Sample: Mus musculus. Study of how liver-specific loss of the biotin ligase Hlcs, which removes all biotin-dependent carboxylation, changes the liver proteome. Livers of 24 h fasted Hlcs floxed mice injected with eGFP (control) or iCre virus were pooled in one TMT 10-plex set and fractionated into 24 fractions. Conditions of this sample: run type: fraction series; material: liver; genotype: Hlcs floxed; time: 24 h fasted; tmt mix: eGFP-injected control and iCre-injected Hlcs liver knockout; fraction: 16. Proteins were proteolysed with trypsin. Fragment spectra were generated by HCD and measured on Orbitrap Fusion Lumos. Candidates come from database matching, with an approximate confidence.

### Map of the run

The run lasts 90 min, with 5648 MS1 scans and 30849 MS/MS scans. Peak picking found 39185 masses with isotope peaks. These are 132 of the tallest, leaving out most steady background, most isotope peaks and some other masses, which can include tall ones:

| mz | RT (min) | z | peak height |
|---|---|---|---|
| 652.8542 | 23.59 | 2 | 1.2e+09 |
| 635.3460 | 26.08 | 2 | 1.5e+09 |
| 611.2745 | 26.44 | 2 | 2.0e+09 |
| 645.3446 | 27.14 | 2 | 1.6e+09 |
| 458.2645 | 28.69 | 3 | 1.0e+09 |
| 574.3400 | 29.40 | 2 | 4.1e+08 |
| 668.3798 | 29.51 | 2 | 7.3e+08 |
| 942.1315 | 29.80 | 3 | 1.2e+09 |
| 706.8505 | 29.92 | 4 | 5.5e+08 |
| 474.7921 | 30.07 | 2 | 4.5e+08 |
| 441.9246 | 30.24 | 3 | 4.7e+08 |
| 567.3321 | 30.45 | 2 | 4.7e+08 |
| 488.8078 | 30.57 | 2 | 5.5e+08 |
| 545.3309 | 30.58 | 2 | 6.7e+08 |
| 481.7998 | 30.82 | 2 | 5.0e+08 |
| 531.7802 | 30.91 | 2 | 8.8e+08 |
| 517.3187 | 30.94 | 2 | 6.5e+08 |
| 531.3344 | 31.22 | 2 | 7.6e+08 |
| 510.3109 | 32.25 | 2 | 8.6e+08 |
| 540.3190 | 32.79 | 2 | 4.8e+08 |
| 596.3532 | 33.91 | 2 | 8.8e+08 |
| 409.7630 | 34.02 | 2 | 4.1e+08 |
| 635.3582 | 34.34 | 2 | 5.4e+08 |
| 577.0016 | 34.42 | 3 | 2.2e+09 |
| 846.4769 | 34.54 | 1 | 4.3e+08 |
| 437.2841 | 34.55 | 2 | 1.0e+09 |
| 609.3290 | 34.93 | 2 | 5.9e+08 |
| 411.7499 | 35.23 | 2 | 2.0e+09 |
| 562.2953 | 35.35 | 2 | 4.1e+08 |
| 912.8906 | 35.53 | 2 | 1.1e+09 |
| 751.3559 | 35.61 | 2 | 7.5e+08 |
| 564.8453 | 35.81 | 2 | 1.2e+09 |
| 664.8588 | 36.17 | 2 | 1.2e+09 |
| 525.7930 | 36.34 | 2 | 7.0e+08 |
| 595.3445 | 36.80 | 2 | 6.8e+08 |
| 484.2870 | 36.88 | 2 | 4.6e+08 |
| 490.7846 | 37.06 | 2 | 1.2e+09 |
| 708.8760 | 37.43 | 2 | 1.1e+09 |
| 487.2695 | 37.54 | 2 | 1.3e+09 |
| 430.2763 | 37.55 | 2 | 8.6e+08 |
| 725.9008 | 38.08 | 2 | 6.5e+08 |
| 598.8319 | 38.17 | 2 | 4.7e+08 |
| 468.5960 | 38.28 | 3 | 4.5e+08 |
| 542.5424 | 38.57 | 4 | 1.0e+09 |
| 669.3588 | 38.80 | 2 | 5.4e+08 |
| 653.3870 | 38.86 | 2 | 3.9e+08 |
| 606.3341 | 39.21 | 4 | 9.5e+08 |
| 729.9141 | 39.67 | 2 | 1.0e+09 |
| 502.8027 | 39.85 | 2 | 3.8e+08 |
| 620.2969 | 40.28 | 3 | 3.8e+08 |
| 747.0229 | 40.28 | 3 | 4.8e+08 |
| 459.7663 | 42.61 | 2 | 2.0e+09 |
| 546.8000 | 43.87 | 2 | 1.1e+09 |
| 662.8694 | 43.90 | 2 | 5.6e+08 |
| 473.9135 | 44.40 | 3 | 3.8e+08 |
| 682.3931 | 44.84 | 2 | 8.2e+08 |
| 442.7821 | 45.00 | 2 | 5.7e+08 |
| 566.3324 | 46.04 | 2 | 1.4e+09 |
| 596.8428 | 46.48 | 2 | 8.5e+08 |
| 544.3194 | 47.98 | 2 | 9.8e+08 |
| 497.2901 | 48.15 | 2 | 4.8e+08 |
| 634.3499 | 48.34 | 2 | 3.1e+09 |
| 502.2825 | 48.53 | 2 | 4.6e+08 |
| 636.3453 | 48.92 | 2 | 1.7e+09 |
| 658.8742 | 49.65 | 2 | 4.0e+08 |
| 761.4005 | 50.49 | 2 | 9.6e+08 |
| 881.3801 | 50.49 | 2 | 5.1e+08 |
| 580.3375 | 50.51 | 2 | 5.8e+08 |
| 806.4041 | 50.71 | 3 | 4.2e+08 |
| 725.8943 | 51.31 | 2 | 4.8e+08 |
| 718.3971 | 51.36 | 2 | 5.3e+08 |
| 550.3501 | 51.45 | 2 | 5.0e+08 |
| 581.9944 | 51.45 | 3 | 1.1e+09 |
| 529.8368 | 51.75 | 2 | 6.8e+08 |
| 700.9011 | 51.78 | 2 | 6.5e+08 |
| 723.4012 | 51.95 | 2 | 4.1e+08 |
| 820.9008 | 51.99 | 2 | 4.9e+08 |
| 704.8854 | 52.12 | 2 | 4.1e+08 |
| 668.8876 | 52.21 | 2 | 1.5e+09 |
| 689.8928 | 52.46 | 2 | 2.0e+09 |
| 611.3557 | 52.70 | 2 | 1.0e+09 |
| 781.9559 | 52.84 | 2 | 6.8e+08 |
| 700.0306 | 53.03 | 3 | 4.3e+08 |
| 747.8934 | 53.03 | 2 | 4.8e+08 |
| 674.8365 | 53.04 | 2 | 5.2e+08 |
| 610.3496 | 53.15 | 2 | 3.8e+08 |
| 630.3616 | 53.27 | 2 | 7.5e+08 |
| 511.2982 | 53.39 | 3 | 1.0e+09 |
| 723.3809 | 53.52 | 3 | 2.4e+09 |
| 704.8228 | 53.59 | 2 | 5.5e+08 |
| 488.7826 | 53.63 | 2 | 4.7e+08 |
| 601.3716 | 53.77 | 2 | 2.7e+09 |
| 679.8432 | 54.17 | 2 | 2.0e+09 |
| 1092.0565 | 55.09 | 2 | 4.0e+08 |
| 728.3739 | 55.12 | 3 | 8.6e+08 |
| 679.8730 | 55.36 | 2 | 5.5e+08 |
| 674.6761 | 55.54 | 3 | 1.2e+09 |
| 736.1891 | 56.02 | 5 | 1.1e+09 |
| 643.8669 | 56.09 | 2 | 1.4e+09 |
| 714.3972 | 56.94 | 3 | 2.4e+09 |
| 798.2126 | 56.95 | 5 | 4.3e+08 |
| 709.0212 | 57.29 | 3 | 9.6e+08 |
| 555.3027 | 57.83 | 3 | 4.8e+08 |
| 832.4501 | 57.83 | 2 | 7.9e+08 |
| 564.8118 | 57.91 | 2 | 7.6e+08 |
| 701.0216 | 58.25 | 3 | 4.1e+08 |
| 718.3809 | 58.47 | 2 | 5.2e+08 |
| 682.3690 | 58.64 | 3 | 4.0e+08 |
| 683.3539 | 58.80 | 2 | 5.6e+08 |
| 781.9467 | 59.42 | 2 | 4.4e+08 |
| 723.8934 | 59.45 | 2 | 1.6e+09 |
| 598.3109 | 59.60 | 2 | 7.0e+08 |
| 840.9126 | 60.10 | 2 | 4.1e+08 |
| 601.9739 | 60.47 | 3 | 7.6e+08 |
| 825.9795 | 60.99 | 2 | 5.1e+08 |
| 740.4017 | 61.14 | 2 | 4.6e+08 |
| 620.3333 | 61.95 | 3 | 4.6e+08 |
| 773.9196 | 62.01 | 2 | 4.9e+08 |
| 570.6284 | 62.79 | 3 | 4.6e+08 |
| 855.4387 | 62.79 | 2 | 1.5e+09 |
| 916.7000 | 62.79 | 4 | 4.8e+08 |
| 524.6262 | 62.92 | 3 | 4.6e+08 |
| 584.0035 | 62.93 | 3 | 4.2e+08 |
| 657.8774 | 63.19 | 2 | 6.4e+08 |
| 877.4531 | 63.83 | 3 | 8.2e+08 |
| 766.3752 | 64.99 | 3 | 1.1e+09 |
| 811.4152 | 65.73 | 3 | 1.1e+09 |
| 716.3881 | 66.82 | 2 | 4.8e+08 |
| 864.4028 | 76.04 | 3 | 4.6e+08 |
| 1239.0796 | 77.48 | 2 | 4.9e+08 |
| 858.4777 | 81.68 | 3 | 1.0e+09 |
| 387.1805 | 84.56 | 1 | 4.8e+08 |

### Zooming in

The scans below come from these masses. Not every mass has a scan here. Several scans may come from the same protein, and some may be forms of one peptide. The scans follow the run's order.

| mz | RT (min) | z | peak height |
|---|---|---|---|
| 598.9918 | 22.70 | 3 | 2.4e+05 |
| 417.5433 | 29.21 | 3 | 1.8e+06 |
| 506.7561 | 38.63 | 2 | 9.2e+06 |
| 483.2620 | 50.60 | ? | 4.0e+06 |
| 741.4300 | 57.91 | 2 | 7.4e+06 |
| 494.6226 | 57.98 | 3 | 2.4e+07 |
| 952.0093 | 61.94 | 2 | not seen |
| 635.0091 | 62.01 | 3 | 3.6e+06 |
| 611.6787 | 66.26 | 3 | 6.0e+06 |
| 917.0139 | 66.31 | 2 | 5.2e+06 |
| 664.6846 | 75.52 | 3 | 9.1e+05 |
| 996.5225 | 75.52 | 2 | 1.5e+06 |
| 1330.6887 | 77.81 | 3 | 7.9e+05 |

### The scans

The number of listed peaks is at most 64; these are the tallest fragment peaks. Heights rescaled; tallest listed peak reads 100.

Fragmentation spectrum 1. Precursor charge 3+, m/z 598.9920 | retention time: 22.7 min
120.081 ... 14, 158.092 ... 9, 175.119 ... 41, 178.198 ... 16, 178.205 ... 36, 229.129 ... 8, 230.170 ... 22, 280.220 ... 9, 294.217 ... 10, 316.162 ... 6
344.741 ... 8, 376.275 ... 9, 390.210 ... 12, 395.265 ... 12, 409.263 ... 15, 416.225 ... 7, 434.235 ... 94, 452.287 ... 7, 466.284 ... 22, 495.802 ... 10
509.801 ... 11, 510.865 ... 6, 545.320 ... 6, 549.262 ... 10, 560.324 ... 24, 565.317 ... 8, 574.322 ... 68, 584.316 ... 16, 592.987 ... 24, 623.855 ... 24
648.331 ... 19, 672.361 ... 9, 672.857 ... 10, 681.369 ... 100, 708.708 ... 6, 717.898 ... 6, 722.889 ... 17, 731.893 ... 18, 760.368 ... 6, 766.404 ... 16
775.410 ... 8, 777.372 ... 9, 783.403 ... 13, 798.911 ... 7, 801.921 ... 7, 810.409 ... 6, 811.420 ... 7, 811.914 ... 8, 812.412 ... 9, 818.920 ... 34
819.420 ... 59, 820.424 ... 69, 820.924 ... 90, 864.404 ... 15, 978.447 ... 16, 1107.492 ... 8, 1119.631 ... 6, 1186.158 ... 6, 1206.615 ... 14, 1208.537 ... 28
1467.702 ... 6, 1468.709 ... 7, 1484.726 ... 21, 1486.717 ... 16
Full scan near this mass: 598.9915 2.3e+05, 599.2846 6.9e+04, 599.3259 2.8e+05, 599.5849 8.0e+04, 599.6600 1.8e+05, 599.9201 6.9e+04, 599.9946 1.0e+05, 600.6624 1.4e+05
Top hit: (tmt)-K(tmt)TENSEVDTSAR 99%
From: Biorientation of chromosomes in cell division protein 1-like 1 (Bod1l, E9Q6J5)
Peak assignments: 175.12 -> y1; 434.24 -> y4; 549.26 -> y5; 648.33 -> y6; 777.37 -> y7; 864.40 -> y8; 978.45 -> y9; 1107.49 -> y10; 1208.54 -> y11; 294.22 -> b1^2+; 344.74 -> b2^2+; 409.26 -> b3^2+; 466.28 -> b4^2+; 509.80 -> b5^2+; 574.32 -> b6^2+; 623.86 -> b7^2+; 681.37 -> b8^2+; 731.89 -> b9^2+; 775.41 -> b10^2+; 158.09 -> y1-NH3; 229.13 -> y2-NH3; 316.16 -> y3-NH3; 416.23 -> y4-H2O; 565.32 -> b6-H2O^2+; 672.36 -> b8-H2O^2+; 672.86 -> b8-NH3^2+; 722.89 -> b9-H2O^2+; 766.40 -> b10-H2O^2+; 801.92 -> b11-H2O^2+; 592.99 -> precursor-H2O^3+; 230.17 -> intact tag

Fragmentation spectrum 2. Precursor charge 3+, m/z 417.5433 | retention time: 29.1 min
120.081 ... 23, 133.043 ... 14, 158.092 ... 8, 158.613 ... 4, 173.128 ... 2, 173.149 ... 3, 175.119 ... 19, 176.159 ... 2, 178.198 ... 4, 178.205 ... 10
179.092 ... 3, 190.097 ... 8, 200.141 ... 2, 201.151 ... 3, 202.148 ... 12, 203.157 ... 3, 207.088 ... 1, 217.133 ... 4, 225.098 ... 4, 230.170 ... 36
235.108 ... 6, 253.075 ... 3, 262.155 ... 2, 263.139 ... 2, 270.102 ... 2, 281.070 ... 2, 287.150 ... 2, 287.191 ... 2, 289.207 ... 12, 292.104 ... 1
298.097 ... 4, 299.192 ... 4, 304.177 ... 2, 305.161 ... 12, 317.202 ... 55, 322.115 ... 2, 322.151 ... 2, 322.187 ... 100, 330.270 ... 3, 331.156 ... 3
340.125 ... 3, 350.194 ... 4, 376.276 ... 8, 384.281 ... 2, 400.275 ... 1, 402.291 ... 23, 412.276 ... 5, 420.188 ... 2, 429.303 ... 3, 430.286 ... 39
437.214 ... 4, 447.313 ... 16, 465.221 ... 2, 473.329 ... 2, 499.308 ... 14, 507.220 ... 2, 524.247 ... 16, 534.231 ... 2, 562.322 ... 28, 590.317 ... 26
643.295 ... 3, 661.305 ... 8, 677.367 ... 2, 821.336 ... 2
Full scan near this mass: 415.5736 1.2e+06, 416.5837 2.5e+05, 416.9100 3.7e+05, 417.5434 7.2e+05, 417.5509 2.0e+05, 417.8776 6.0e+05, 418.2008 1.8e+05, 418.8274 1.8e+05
Top hit: (tmt)-SLC(cam)HSDFR 99%
From: Hydroxyacylglutathione hydrolase, mitochondrial (Hagh, Q99KB8)
Peak assignments: 175.12 -> y1; 322.19 -> y2; 437.21 -> y3; 524.25 -> y4; 661.31 -> y5; 331.16 -> y5^2+; 821.34 -> y6; 317.20 -> b1; 430.29 -> b2; 590.32 -> b3; 465.22 -> b6^2+; 158.09 -> y1-NH3; 304.18 -> y2-H2O; 305.16 -> y2-NH3; 420.19 -> y3-NH3; 507.22 -> y4-NH3; 643.30 -> y5-H2O; 322.15 -> y5-H2O^2+; 412.28 -> b2-H2O; 289.21 -> a1; 402.29 -> a2; 562.32 -> a3; 207.09 -> internal HS-H2O; 225.10 -> internal HS; 270.10 -> internal C(cam)H-CO; 298.10 -> internal C(cam)H; 322.12 -> internal HSD-H2O; 340.13 -> internal HSD; 120.08 -> imm. F; 133.04 -> imm. C(cam); 230.17 -> intact tag

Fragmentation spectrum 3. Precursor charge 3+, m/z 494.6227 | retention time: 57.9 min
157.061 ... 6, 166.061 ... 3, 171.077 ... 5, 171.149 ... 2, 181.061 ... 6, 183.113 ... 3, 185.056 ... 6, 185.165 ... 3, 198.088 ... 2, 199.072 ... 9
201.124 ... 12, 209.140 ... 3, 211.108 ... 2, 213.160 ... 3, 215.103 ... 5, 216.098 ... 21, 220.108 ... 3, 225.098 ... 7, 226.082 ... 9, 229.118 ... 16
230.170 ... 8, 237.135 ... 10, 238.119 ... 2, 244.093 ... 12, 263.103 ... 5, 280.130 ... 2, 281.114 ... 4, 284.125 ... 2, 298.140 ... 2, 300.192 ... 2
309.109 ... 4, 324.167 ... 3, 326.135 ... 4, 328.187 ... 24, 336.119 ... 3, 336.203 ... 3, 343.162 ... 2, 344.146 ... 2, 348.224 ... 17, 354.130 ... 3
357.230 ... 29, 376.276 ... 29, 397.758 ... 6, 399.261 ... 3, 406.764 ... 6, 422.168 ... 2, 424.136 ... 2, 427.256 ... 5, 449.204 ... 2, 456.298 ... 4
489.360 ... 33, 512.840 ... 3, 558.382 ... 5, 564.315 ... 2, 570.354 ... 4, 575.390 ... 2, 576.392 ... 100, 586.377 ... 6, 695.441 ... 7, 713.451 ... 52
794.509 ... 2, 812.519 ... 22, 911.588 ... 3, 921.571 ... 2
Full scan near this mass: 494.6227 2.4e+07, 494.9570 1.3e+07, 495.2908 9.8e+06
Top hit: NEVDLVVHSLK(tmt) 99%
From: Porphobilinogen deaminase (Hmbs, P22907)
Peak assignments: 376.28 -> y1; 489.36 -> y2; 576.39 -> y3; 713.45 -> y4; 357.23 -> y4^2+; 812.52 -> y5; 406.76 -> y5^2+; 911.59 -> y6; 456.30 -> y6^2+; 512.84 -> y7^2+; 570.35 -> y8^2+; 244.09 -> b2; 343.16 -> b3; 558.38 -> y3-H2O; 695.44 -> y4-H2O; 348.22 -> y4-H2O^2+; 794.51 -> y5-H2O; 397.76 -> y5-H2O^2+; 226.08 -> b2-H2O; 326.14 -> b3-NH3; 216.10 -> a2; 183.11 -> internal SL-H2O; 185.17 -> internal LV-CO; 201.12 -> internal SL; 209.14 -> internal VH-CO; 211.11 -> internal EV-H2O; 213.16 -> internal LV; 215.10 -> internal VD; 225.10 -> internal HS; 229.12 -> internal EV; 237.14 -> internal VH; 324.17 -> internal VHS; 328.19 -> internal VDL; 336.20 -> internal VVH; 344.15 -> internal EVD; 427.26 -> internal VDLV; 230.17 -> intact tag

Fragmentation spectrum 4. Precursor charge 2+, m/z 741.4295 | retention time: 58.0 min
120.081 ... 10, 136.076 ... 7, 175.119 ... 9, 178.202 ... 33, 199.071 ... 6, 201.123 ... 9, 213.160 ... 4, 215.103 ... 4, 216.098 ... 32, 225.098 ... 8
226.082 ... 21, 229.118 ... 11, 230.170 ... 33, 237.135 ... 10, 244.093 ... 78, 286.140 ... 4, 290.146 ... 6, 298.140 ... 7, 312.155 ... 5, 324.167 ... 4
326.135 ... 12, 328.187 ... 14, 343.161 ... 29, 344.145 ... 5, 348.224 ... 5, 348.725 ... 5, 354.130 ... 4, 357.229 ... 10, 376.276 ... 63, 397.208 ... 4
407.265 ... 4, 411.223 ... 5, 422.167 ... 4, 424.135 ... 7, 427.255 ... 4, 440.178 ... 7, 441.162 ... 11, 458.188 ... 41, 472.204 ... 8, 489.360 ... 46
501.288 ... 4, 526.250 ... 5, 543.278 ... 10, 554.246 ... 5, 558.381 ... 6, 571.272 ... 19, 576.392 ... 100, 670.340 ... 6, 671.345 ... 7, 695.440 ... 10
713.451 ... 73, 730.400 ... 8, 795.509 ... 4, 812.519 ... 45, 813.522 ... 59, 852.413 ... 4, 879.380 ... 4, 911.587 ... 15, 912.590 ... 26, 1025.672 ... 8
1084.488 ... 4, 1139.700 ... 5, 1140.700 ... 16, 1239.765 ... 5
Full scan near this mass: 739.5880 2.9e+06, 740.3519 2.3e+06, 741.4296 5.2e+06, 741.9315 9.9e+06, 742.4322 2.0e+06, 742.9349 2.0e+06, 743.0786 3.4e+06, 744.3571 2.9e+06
Same neutral mass as scan 3, in a different charge state and at about the same time. The peaks in common include scan 3's b2, b3, y1, y2, y3, y4, y5 and y6.
Top hit: NEVDLVVHSLK(tmt) 99%
From: Porphobilinogen deaminase (Hmbs, P22907)
Peak assignments: 376.28 -> y1; 489.36 -> y2; 576.39 -> y3; 713.45 -> y4; 812.52 -> y5; 911.59 -> y6; 1139.70 -> y8; 244.09 -> b2; 343.16 -> b3; 458.19 -> b4; 571.27 -> b5; 670.34 -> b6; 558.38 -> y3-H2O; 695.44 -> y4-H2O; 226.08 -> b2-H2O; 326.14 -> b3-NH3; 440.18 -> b4-H2O; 441.16 -> b4-NH3; 554.25 -> b5-NH3; 216.10 -> a2; 543.28 -> a5; 201.12 -> internal SL; 213.16 -> internal LV; 215.10 -> internal VD; 225.10 -> internal HS; 229.12 -> internal EV; 237.14 -> internal VH; 324.17 -> internal VHS; 328.19 -> internal VDL; 344.15 -> internal EVD; 427.26 -> internal VDLV; 230.17 -> intact tag

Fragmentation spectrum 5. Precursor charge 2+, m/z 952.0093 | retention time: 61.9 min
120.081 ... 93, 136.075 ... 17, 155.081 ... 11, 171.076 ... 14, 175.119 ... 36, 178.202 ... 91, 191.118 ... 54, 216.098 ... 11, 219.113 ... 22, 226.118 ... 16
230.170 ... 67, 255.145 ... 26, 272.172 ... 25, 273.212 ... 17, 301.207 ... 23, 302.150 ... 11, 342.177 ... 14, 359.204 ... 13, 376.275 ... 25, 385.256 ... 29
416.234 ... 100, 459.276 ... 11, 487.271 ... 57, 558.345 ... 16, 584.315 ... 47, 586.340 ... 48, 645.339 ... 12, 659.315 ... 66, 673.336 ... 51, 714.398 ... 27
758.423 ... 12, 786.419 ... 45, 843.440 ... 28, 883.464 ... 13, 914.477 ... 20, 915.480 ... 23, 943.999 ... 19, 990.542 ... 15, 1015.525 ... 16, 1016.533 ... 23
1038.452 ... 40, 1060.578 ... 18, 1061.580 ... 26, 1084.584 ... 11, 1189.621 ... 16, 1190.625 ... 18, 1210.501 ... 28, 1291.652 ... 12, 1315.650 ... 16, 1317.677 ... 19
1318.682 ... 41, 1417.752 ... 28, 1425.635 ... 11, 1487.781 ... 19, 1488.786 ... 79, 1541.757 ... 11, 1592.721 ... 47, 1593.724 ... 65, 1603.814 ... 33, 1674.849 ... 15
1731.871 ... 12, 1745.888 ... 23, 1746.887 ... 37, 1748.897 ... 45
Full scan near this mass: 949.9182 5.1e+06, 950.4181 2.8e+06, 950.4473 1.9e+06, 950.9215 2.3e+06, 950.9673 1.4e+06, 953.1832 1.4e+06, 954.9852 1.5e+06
Top hit: (tmt)-ADAVQEATFQVELPR 99%
From: Inter alpha-trypsin inhibitor, heavy chain 4 (Itih4, A6X935)
Peak assignments: 175.12 -> y1; 272.17 -> y2; 385.26 -> y3; 1060.58 -> y9; 1189.62 -> y10; 1317.68 -> y11; 1487.78 -> y13; 301.21 -> b1; 416.23 -> b2; 487.27 -> b3; 586.34 -> b4; 714.40 -> b5; 843.44 -> b6; 914.48 -> b7; 1015.53 -> b8; 255.15 -> y2-NH3; 273.21 -> a1; 459.28 -> a3; 558.35 -> a4; 120.08 -> imm. F; 230.17 -> intact tag; 915.48 -> b7 M+1; 1190.63 -> y10 M+1

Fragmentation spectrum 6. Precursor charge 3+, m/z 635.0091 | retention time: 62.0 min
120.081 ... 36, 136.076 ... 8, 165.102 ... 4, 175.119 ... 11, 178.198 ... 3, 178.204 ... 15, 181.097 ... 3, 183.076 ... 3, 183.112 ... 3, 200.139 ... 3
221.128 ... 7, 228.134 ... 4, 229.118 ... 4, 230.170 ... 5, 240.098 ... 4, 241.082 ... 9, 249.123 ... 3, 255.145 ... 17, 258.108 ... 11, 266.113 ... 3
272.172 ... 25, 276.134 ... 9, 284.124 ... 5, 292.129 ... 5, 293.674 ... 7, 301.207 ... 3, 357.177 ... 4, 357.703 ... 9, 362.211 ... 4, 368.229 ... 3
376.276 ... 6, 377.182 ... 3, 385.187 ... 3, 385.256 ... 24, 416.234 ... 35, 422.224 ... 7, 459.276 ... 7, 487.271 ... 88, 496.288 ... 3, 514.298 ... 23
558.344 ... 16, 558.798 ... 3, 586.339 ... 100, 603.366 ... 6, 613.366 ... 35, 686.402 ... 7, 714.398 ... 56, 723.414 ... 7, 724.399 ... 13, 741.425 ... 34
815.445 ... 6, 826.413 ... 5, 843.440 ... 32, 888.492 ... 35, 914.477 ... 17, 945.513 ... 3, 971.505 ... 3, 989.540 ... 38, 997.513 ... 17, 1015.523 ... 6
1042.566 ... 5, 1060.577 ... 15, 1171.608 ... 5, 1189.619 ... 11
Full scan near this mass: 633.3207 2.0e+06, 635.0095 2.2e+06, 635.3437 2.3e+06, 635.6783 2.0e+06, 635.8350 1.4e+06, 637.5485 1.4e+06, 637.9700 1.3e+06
The same neutral mass as scan 5, in a different charge state and at about the same time. Recurring here: that scan's b6, b7, b8, y1, y2, y3, y9 and y10.
Top hit: (tmt)-ADAVQEATFQVELPR 99%
From: Inter alpha-trypsin inhibitor, heavy chain 4 (Itih4, A6X935)
Peak assignments: 175.12 -> y1; 272.17 -> y2; 385.26 -> y3; 514.30 -> y4; 613.37 -> y5; 741.43 -> y6; 888.49 -> y7; 989.54 -> y8; 1060.58 -> y9; 1189.62 -> y10; 301.21 -> b1; 416.23 -> b2; 487.27 -> b3; 586.34 -> b4; 714.40 -> b5; 843.44 -> b6; 914.48 -> b7; 1015.52 -> b8; 255.15 -> y2-NH3; 368.23 -> y3-NH3; 496.29 -> y4-H2O; 723.41 -> y6-H2O; 724.40 -> y6-NH3; 362.21 -> y6-H2O^2+; 1042.57 -> y9-H2O; 1171.61 -> y10-H2O; 826.41 -> b6-NH3; 997.51 -> b8-H2O; 459.28 -> a3; 558.34 -> a4; 686.40 -> a5; 815.45 -> a6; 200.14 -> internal VQ-CO; 221.13 -> internal TF-CO; 228.13 -> internal VQ; 229.12 -> internal VE; 240.10 -> internal QE-H2O; 249.12 -> internal TF; 258.11 -> internal QE; 276.13 -> internal FQ; 357.18 -> internal VQE; 377.18 -> internal TFQ; 120.08 -> imm. F; 230.17 -> intact tag

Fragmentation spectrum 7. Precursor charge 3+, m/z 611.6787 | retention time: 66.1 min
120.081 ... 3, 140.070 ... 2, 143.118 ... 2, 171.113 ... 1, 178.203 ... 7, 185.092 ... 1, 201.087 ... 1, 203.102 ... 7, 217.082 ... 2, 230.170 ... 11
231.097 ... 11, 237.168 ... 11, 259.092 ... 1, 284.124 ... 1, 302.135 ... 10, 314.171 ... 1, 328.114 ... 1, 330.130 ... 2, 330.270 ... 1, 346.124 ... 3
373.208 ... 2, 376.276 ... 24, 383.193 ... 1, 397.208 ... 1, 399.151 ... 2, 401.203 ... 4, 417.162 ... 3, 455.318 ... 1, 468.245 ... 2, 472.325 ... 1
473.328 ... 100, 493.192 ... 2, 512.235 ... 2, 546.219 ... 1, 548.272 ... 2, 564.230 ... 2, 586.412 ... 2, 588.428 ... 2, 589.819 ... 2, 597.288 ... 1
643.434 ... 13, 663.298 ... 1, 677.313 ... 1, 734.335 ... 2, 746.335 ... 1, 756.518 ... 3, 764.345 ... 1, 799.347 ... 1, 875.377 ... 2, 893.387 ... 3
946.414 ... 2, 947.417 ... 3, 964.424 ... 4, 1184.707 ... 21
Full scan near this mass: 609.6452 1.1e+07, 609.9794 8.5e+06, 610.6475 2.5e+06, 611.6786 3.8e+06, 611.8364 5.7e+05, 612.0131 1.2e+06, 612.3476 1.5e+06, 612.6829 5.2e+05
Top hit: TEAVFSEEALIGIPK(tmt) 99%
From: Enoyl-[acyl-carrier-protein] reductase, mitochondrial (Mecr, Q9DCS3)
Peak assignments: 376.28 -> y1; 473.33 -> y2; 237.17 -> y2^2+; 586.41 -> y3; 643.43 -> y4; 756.52 -> y5; 231.10 -> b2; 302.14 -> b3; 401.20 -> b4; 548.27 -> b5; 764.35 -> b7; 893.39 -> b8; 964.42 -> b9; 455.32 -> y2-H2O; 284.12 -> b3-H2O; 383.19 -> b4-H2O; 746.34 -> b7-H2O; 875.38 -> b8-H2O; 946.41 -> b9-H2O; 203.10 -> a2; 373.21 -> a4; 143.12 -> internal AV-CO; 171.11 -> internal AV; 201.09 -> internal EA; 217.08 -> internal SE; 259.09 -> internal EE; 314.17 -> internal EAL; 328.11 -> internal SEE-H2O; 330.13 -> internal EEA; 346.12 -> internal SEE; 417.16 -> internal SEEA; 493.19 -> internal FSEE; 120.08 -> imm. F; 230.17 -> intact tag

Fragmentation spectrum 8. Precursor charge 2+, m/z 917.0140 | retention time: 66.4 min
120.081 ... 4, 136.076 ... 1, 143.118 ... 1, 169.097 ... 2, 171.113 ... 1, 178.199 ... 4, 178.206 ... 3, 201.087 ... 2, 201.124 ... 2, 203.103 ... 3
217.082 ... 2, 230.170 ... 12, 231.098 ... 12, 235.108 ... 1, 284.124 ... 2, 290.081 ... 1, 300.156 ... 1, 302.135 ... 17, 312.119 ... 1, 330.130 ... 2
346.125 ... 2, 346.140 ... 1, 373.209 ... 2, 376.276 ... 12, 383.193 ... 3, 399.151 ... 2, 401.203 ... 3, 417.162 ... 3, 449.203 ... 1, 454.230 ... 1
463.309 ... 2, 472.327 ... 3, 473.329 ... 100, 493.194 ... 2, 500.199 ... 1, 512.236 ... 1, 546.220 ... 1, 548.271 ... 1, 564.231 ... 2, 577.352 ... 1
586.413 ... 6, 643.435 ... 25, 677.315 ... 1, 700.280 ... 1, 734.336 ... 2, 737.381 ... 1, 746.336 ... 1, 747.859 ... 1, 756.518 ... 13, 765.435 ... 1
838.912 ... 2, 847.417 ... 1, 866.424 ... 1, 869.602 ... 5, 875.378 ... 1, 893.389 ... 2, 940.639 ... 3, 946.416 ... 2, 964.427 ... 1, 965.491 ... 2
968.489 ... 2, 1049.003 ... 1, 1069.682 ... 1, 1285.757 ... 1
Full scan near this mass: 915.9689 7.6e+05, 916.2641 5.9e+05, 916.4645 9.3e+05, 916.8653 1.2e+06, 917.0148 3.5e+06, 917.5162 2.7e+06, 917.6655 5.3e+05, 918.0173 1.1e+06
Same neutral mass as scan 7, in a different charge state and at about the same time. The peaks in common include scan 7's b5, b8, b9, y1, y2, y3, y4 and y5.
Top hit: TEAVFSEEALIGIPK(tmt) 99%
From: Enoyl-[acyl-carrier-protein] reductase, mitochondrial (Mecr, Q9DCS3)
Peak assignments: 376.28 -> y1; 473.33 -> y2; 586.41 -> y3; 643.44 -> y4; 756.52 -> y5; 869.60 -> y6; 940.64 -> y7; 1069.68 -> y8; 1285.76 -> y10; 231.10 -> b2; 302.14 -> b3; 401.20 -> b4; 548.27 -> b5; 893.39 -> b8; 964.43 -> b9; 284.12 -> b3-H2O; 383.19 -> b4-H2O; 746.34 -> b7-H2O; 875.38 -> b8-H2O; 946.42 -> b9-H2O; 203.10 -> a2; 373.21 -> a4; 143.12 -> internal AV-CO; 171.11 -> internal AV; 201.09 -> internal EA; 217.08 -> internal SE; 235.11 -> internal FS; 300.16 -> internal EAV; 312.12 -> internal EEA-H2O; 330.13 -> internal EEA; 346.13 -> internal SEE; 417.16 -> internal SEEA; 493.19 -> internal FSEE; 120.08 -> imm. F; 230.17 -> intact tag

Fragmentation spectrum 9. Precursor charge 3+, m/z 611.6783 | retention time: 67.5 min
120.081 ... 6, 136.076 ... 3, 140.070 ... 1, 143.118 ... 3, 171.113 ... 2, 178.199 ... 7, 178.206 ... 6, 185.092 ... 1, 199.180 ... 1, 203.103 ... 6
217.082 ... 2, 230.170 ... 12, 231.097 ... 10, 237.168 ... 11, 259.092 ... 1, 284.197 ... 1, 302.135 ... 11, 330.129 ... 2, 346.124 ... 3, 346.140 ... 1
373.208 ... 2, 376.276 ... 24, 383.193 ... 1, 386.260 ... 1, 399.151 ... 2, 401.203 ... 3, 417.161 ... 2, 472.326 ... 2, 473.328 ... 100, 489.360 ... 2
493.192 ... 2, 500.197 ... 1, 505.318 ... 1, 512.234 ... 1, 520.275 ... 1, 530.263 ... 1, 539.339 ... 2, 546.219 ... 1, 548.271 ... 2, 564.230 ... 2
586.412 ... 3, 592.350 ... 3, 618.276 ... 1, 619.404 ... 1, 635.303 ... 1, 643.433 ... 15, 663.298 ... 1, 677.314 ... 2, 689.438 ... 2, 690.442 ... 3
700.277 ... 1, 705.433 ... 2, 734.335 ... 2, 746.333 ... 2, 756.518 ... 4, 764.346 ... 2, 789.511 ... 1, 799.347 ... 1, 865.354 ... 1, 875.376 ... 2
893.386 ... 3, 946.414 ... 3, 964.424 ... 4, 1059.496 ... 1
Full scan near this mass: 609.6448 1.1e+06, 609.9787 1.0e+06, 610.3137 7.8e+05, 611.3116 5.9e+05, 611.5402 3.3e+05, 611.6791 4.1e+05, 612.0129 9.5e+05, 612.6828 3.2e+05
The same neutral mass as scan 8, at another charge. Shared peaks include scan 8's b5, b8, b9, y1, y2, y3, y4 and y5.
Top hit: TEAVFSEEALIGIPK(tmt) 99%
From: Enoyl-[acyl-carrier-protein] reductase, mitochondrial (Mecr, Q9DCS3)
Peak assignments: 376.28 -> y1; 473.33 -> y2; 237.17 -> y2^2+; 586.41 -> y3; 643.43 -> y4; 756.52 -> y5; 231.10 -> b2; 302.14 -> b3; 401.20 -> b4; 548.27 -> b5; 635.30 -> b6; 764.35 -> b7; 893.39 -> b8; 964.42 -> b9; 383.19 -> b4-H2O; 530.26 -> b5-H2O; 746.33 -> b7-H2O; 875.38 -> b8-H2O; 946.41 -> b9-H2O; 1059.50 -> b10-H2O; 203.10 -> a2; 373.21 -> a4; 520.28 -> a5; 143.12 -> internal AV-CO; 171.11 -> internal AV; 217.08 -> internal SE; 259.09 -> internal EE; 284.20 -> internal LIG; 330.13 -> internal EEA; 346.12 -> internal SEE; 417.16 -> internal SEEA; 493.19 -> internal FSEE; 120.08 -> imm. F; 230.17 -> intact tag

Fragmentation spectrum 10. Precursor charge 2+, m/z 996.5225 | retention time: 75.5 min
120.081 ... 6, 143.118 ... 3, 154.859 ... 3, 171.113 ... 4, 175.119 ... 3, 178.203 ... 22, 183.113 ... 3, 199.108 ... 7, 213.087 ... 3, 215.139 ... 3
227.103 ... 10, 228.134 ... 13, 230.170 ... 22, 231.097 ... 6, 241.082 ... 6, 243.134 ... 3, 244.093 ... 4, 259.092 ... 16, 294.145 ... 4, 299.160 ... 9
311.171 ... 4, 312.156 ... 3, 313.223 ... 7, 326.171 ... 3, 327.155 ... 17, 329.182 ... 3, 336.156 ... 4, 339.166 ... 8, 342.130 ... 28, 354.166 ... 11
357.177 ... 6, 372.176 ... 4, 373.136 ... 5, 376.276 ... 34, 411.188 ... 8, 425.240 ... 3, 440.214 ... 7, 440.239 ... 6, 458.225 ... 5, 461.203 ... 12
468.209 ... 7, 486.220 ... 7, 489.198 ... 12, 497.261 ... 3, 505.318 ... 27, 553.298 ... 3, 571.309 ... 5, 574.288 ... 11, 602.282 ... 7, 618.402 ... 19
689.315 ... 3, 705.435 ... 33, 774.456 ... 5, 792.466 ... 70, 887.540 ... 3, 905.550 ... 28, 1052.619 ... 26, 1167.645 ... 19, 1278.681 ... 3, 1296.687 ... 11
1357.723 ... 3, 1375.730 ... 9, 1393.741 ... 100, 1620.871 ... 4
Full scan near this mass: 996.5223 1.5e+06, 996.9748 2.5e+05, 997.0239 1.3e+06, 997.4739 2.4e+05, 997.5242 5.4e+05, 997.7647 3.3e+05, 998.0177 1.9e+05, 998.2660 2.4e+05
Top hit: EELGGLPEDFLSSLEK(tmt) 99%
From: Thimet oligopeptidase (Thop1, Q8C1A5)
Peak assignments: 376.28 -> y1; 505.32 -> y2; 618.40 -> y3; 705.44 -> y4; 792.47 -> y5; 905.55 -> y6; 1052.62 -> y7; 1167.65 -> y8; 1296.69 -> y9; 1393.74 -> y10; 1620.87 -> y13; 259.09 -> b2; 372.18 -> b3; 486.22 -> b5; 774.46 -> y5-H2O; 887.54 -> y6-H2O; 1278.68 -> y9-H2O; 1375.73 -> y10-H2O; 241.08 -> b2-H2O; 354.17 -> b3-H2O; 411.19 -> b4-H2O; 468.21 -> b5-H2O; 231.10 -> a2; 458.23 -> a5; 143.12 -> internal LG-CO; 171.11 -> internal LG; 199.11 -> internal PE-CO; 215.14 -> internal EL-CO; 227.10 -> internal PE; 228.13 -> internal LGG; 243.13 -> internal EL; 342.13 -> internal PED; 357.18 -> internal ELGG; 489.20 -> internal PEDF; 602.28 -> internal PEDFL; 689.32 -> internal PEDFLS; 120.08 -> imm. F; 230.17 -> intact tag

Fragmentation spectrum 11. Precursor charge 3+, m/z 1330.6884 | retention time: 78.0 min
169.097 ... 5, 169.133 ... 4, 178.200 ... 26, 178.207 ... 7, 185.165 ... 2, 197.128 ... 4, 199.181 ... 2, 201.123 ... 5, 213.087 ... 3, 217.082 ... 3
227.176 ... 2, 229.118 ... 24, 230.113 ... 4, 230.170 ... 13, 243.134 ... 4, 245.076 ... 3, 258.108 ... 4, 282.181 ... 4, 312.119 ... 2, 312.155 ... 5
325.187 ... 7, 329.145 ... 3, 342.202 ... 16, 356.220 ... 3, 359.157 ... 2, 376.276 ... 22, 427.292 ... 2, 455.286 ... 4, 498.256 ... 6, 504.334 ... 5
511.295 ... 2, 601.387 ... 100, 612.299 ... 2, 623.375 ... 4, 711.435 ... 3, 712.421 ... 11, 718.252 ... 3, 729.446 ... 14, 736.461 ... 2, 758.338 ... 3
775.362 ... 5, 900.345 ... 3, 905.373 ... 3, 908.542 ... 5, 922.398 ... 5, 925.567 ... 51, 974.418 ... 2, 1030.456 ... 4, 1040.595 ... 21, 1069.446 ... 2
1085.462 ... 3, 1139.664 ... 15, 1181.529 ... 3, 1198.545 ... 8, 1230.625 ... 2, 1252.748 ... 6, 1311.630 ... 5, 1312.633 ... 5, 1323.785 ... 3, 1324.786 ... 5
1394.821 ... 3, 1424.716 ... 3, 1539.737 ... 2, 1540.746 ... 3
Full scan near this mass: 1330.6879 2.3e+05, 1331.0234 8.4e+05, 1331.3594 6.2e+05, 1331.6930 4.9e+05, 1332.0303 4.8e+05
Top hit: VELLPALTDNYM(ox)YLIIDEDTQEAAIVDPVQPQK(tmt) 99%
From: Hydroxyacylglutathione hydrolase, mitochondrial (Hagh, Q99KB8)
Peak assignments: 376.28 -> y1; 504.33 -> y2; 601.39 -> y3; 729.45 -> y4; 925.57 -> y6; 1040.60 -> y7; 1139.66 -> y8; 1252.75 -> y9; 1323.79 -> y10; 1394.82 -> y11; 229.12 -> b2; 342.20 -> b3; 455.29 -> b4; 623.38 -> b6; 736.46 -> b7; 1539.74 -> b13; 711.44 -> y4-H2O; 712.42 -> y4-NH3; 908.54 -> y6-NH3; 201.12 -> a2; 427.29 -> a4; 169.10 -> internal PA; 169.13 -> internal PV-CO; 197.13 -> internal PV; 199.18 -> internal LL-CO; 213.09 -> internal DP; 217.08 -> internal TD; 227.18 -> internal LL; 230.11 -> internal TQ; 243.13 -> internal EL; 245.08 -> internal DE; 258.11 -> internal QE; 282.18 -> internal LPA; 312.16 -> internal VDP; 325.19 -> internal PVQ; 329.15 -> internal QEA; 356.22 -> internal ELL; 359.16 -> internal TQE; 498.26 -> internal PALTD; 612.30 -> internal PALTDN; 230.17 -> intact tag; 1540.75 -> b13 M+1

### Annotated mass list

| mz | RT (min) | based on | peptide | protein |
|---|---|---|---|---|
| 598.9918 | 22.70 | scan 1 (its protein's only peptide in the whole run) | (tmt)-K(tmt)TENSEVDTSAR | Bod1l (rests on one peptide) |
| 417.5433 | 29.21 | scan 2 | (tmt)-SLC(cam)HSDFR | Hagh |
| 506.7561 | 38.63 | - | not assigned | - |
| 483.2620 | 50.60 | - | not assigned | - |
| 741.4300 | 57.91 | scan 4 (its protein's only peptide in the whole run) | NEVDLVVHSLK(tmt) | Hmbs (rests on one peptide) |
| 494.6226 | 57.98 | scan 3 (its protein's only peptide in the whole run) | NEVDLVVHSLK(tmt) | Hmbs (rests on one peptide) |
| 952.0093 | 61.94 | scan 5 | (tmt)-ADAVQEATFQVELPR | Itih4 |
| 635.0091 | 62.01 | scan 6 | (tmt)-ADAVQEATFQVELPR | Itih4 |
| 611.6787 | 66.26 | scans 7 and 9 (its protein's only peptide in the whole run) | TEAVFSEEALIGIPK(tmt) | Mecr (rests on one peptide) |
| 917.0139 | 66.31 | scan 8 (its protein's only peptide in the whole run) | TEAVFSEEALIGIPK(tmt) | Mecr (rests on one peptide) |
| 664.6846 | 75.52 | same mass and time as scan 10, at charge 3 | EELGGLPEDFLSSLEK(tmt) | Thop1 |
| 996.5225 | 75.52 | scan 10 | EELGGLPEDFLSSLEK(tmt) | Thop1 |
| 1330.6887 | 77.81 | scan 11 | VELLPALTDNYM(ox)YLIIDEDTQEAAIVDPVQPQK(tmt) | Hagh |

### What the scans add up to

- Scans 2 and 11: 2 peptides of Hydroxyacylglutathione hydrolase, mitochondrial (Hagh, Q99KB8). These scans cover residues 33-40 and 52-84 of its 309 residues.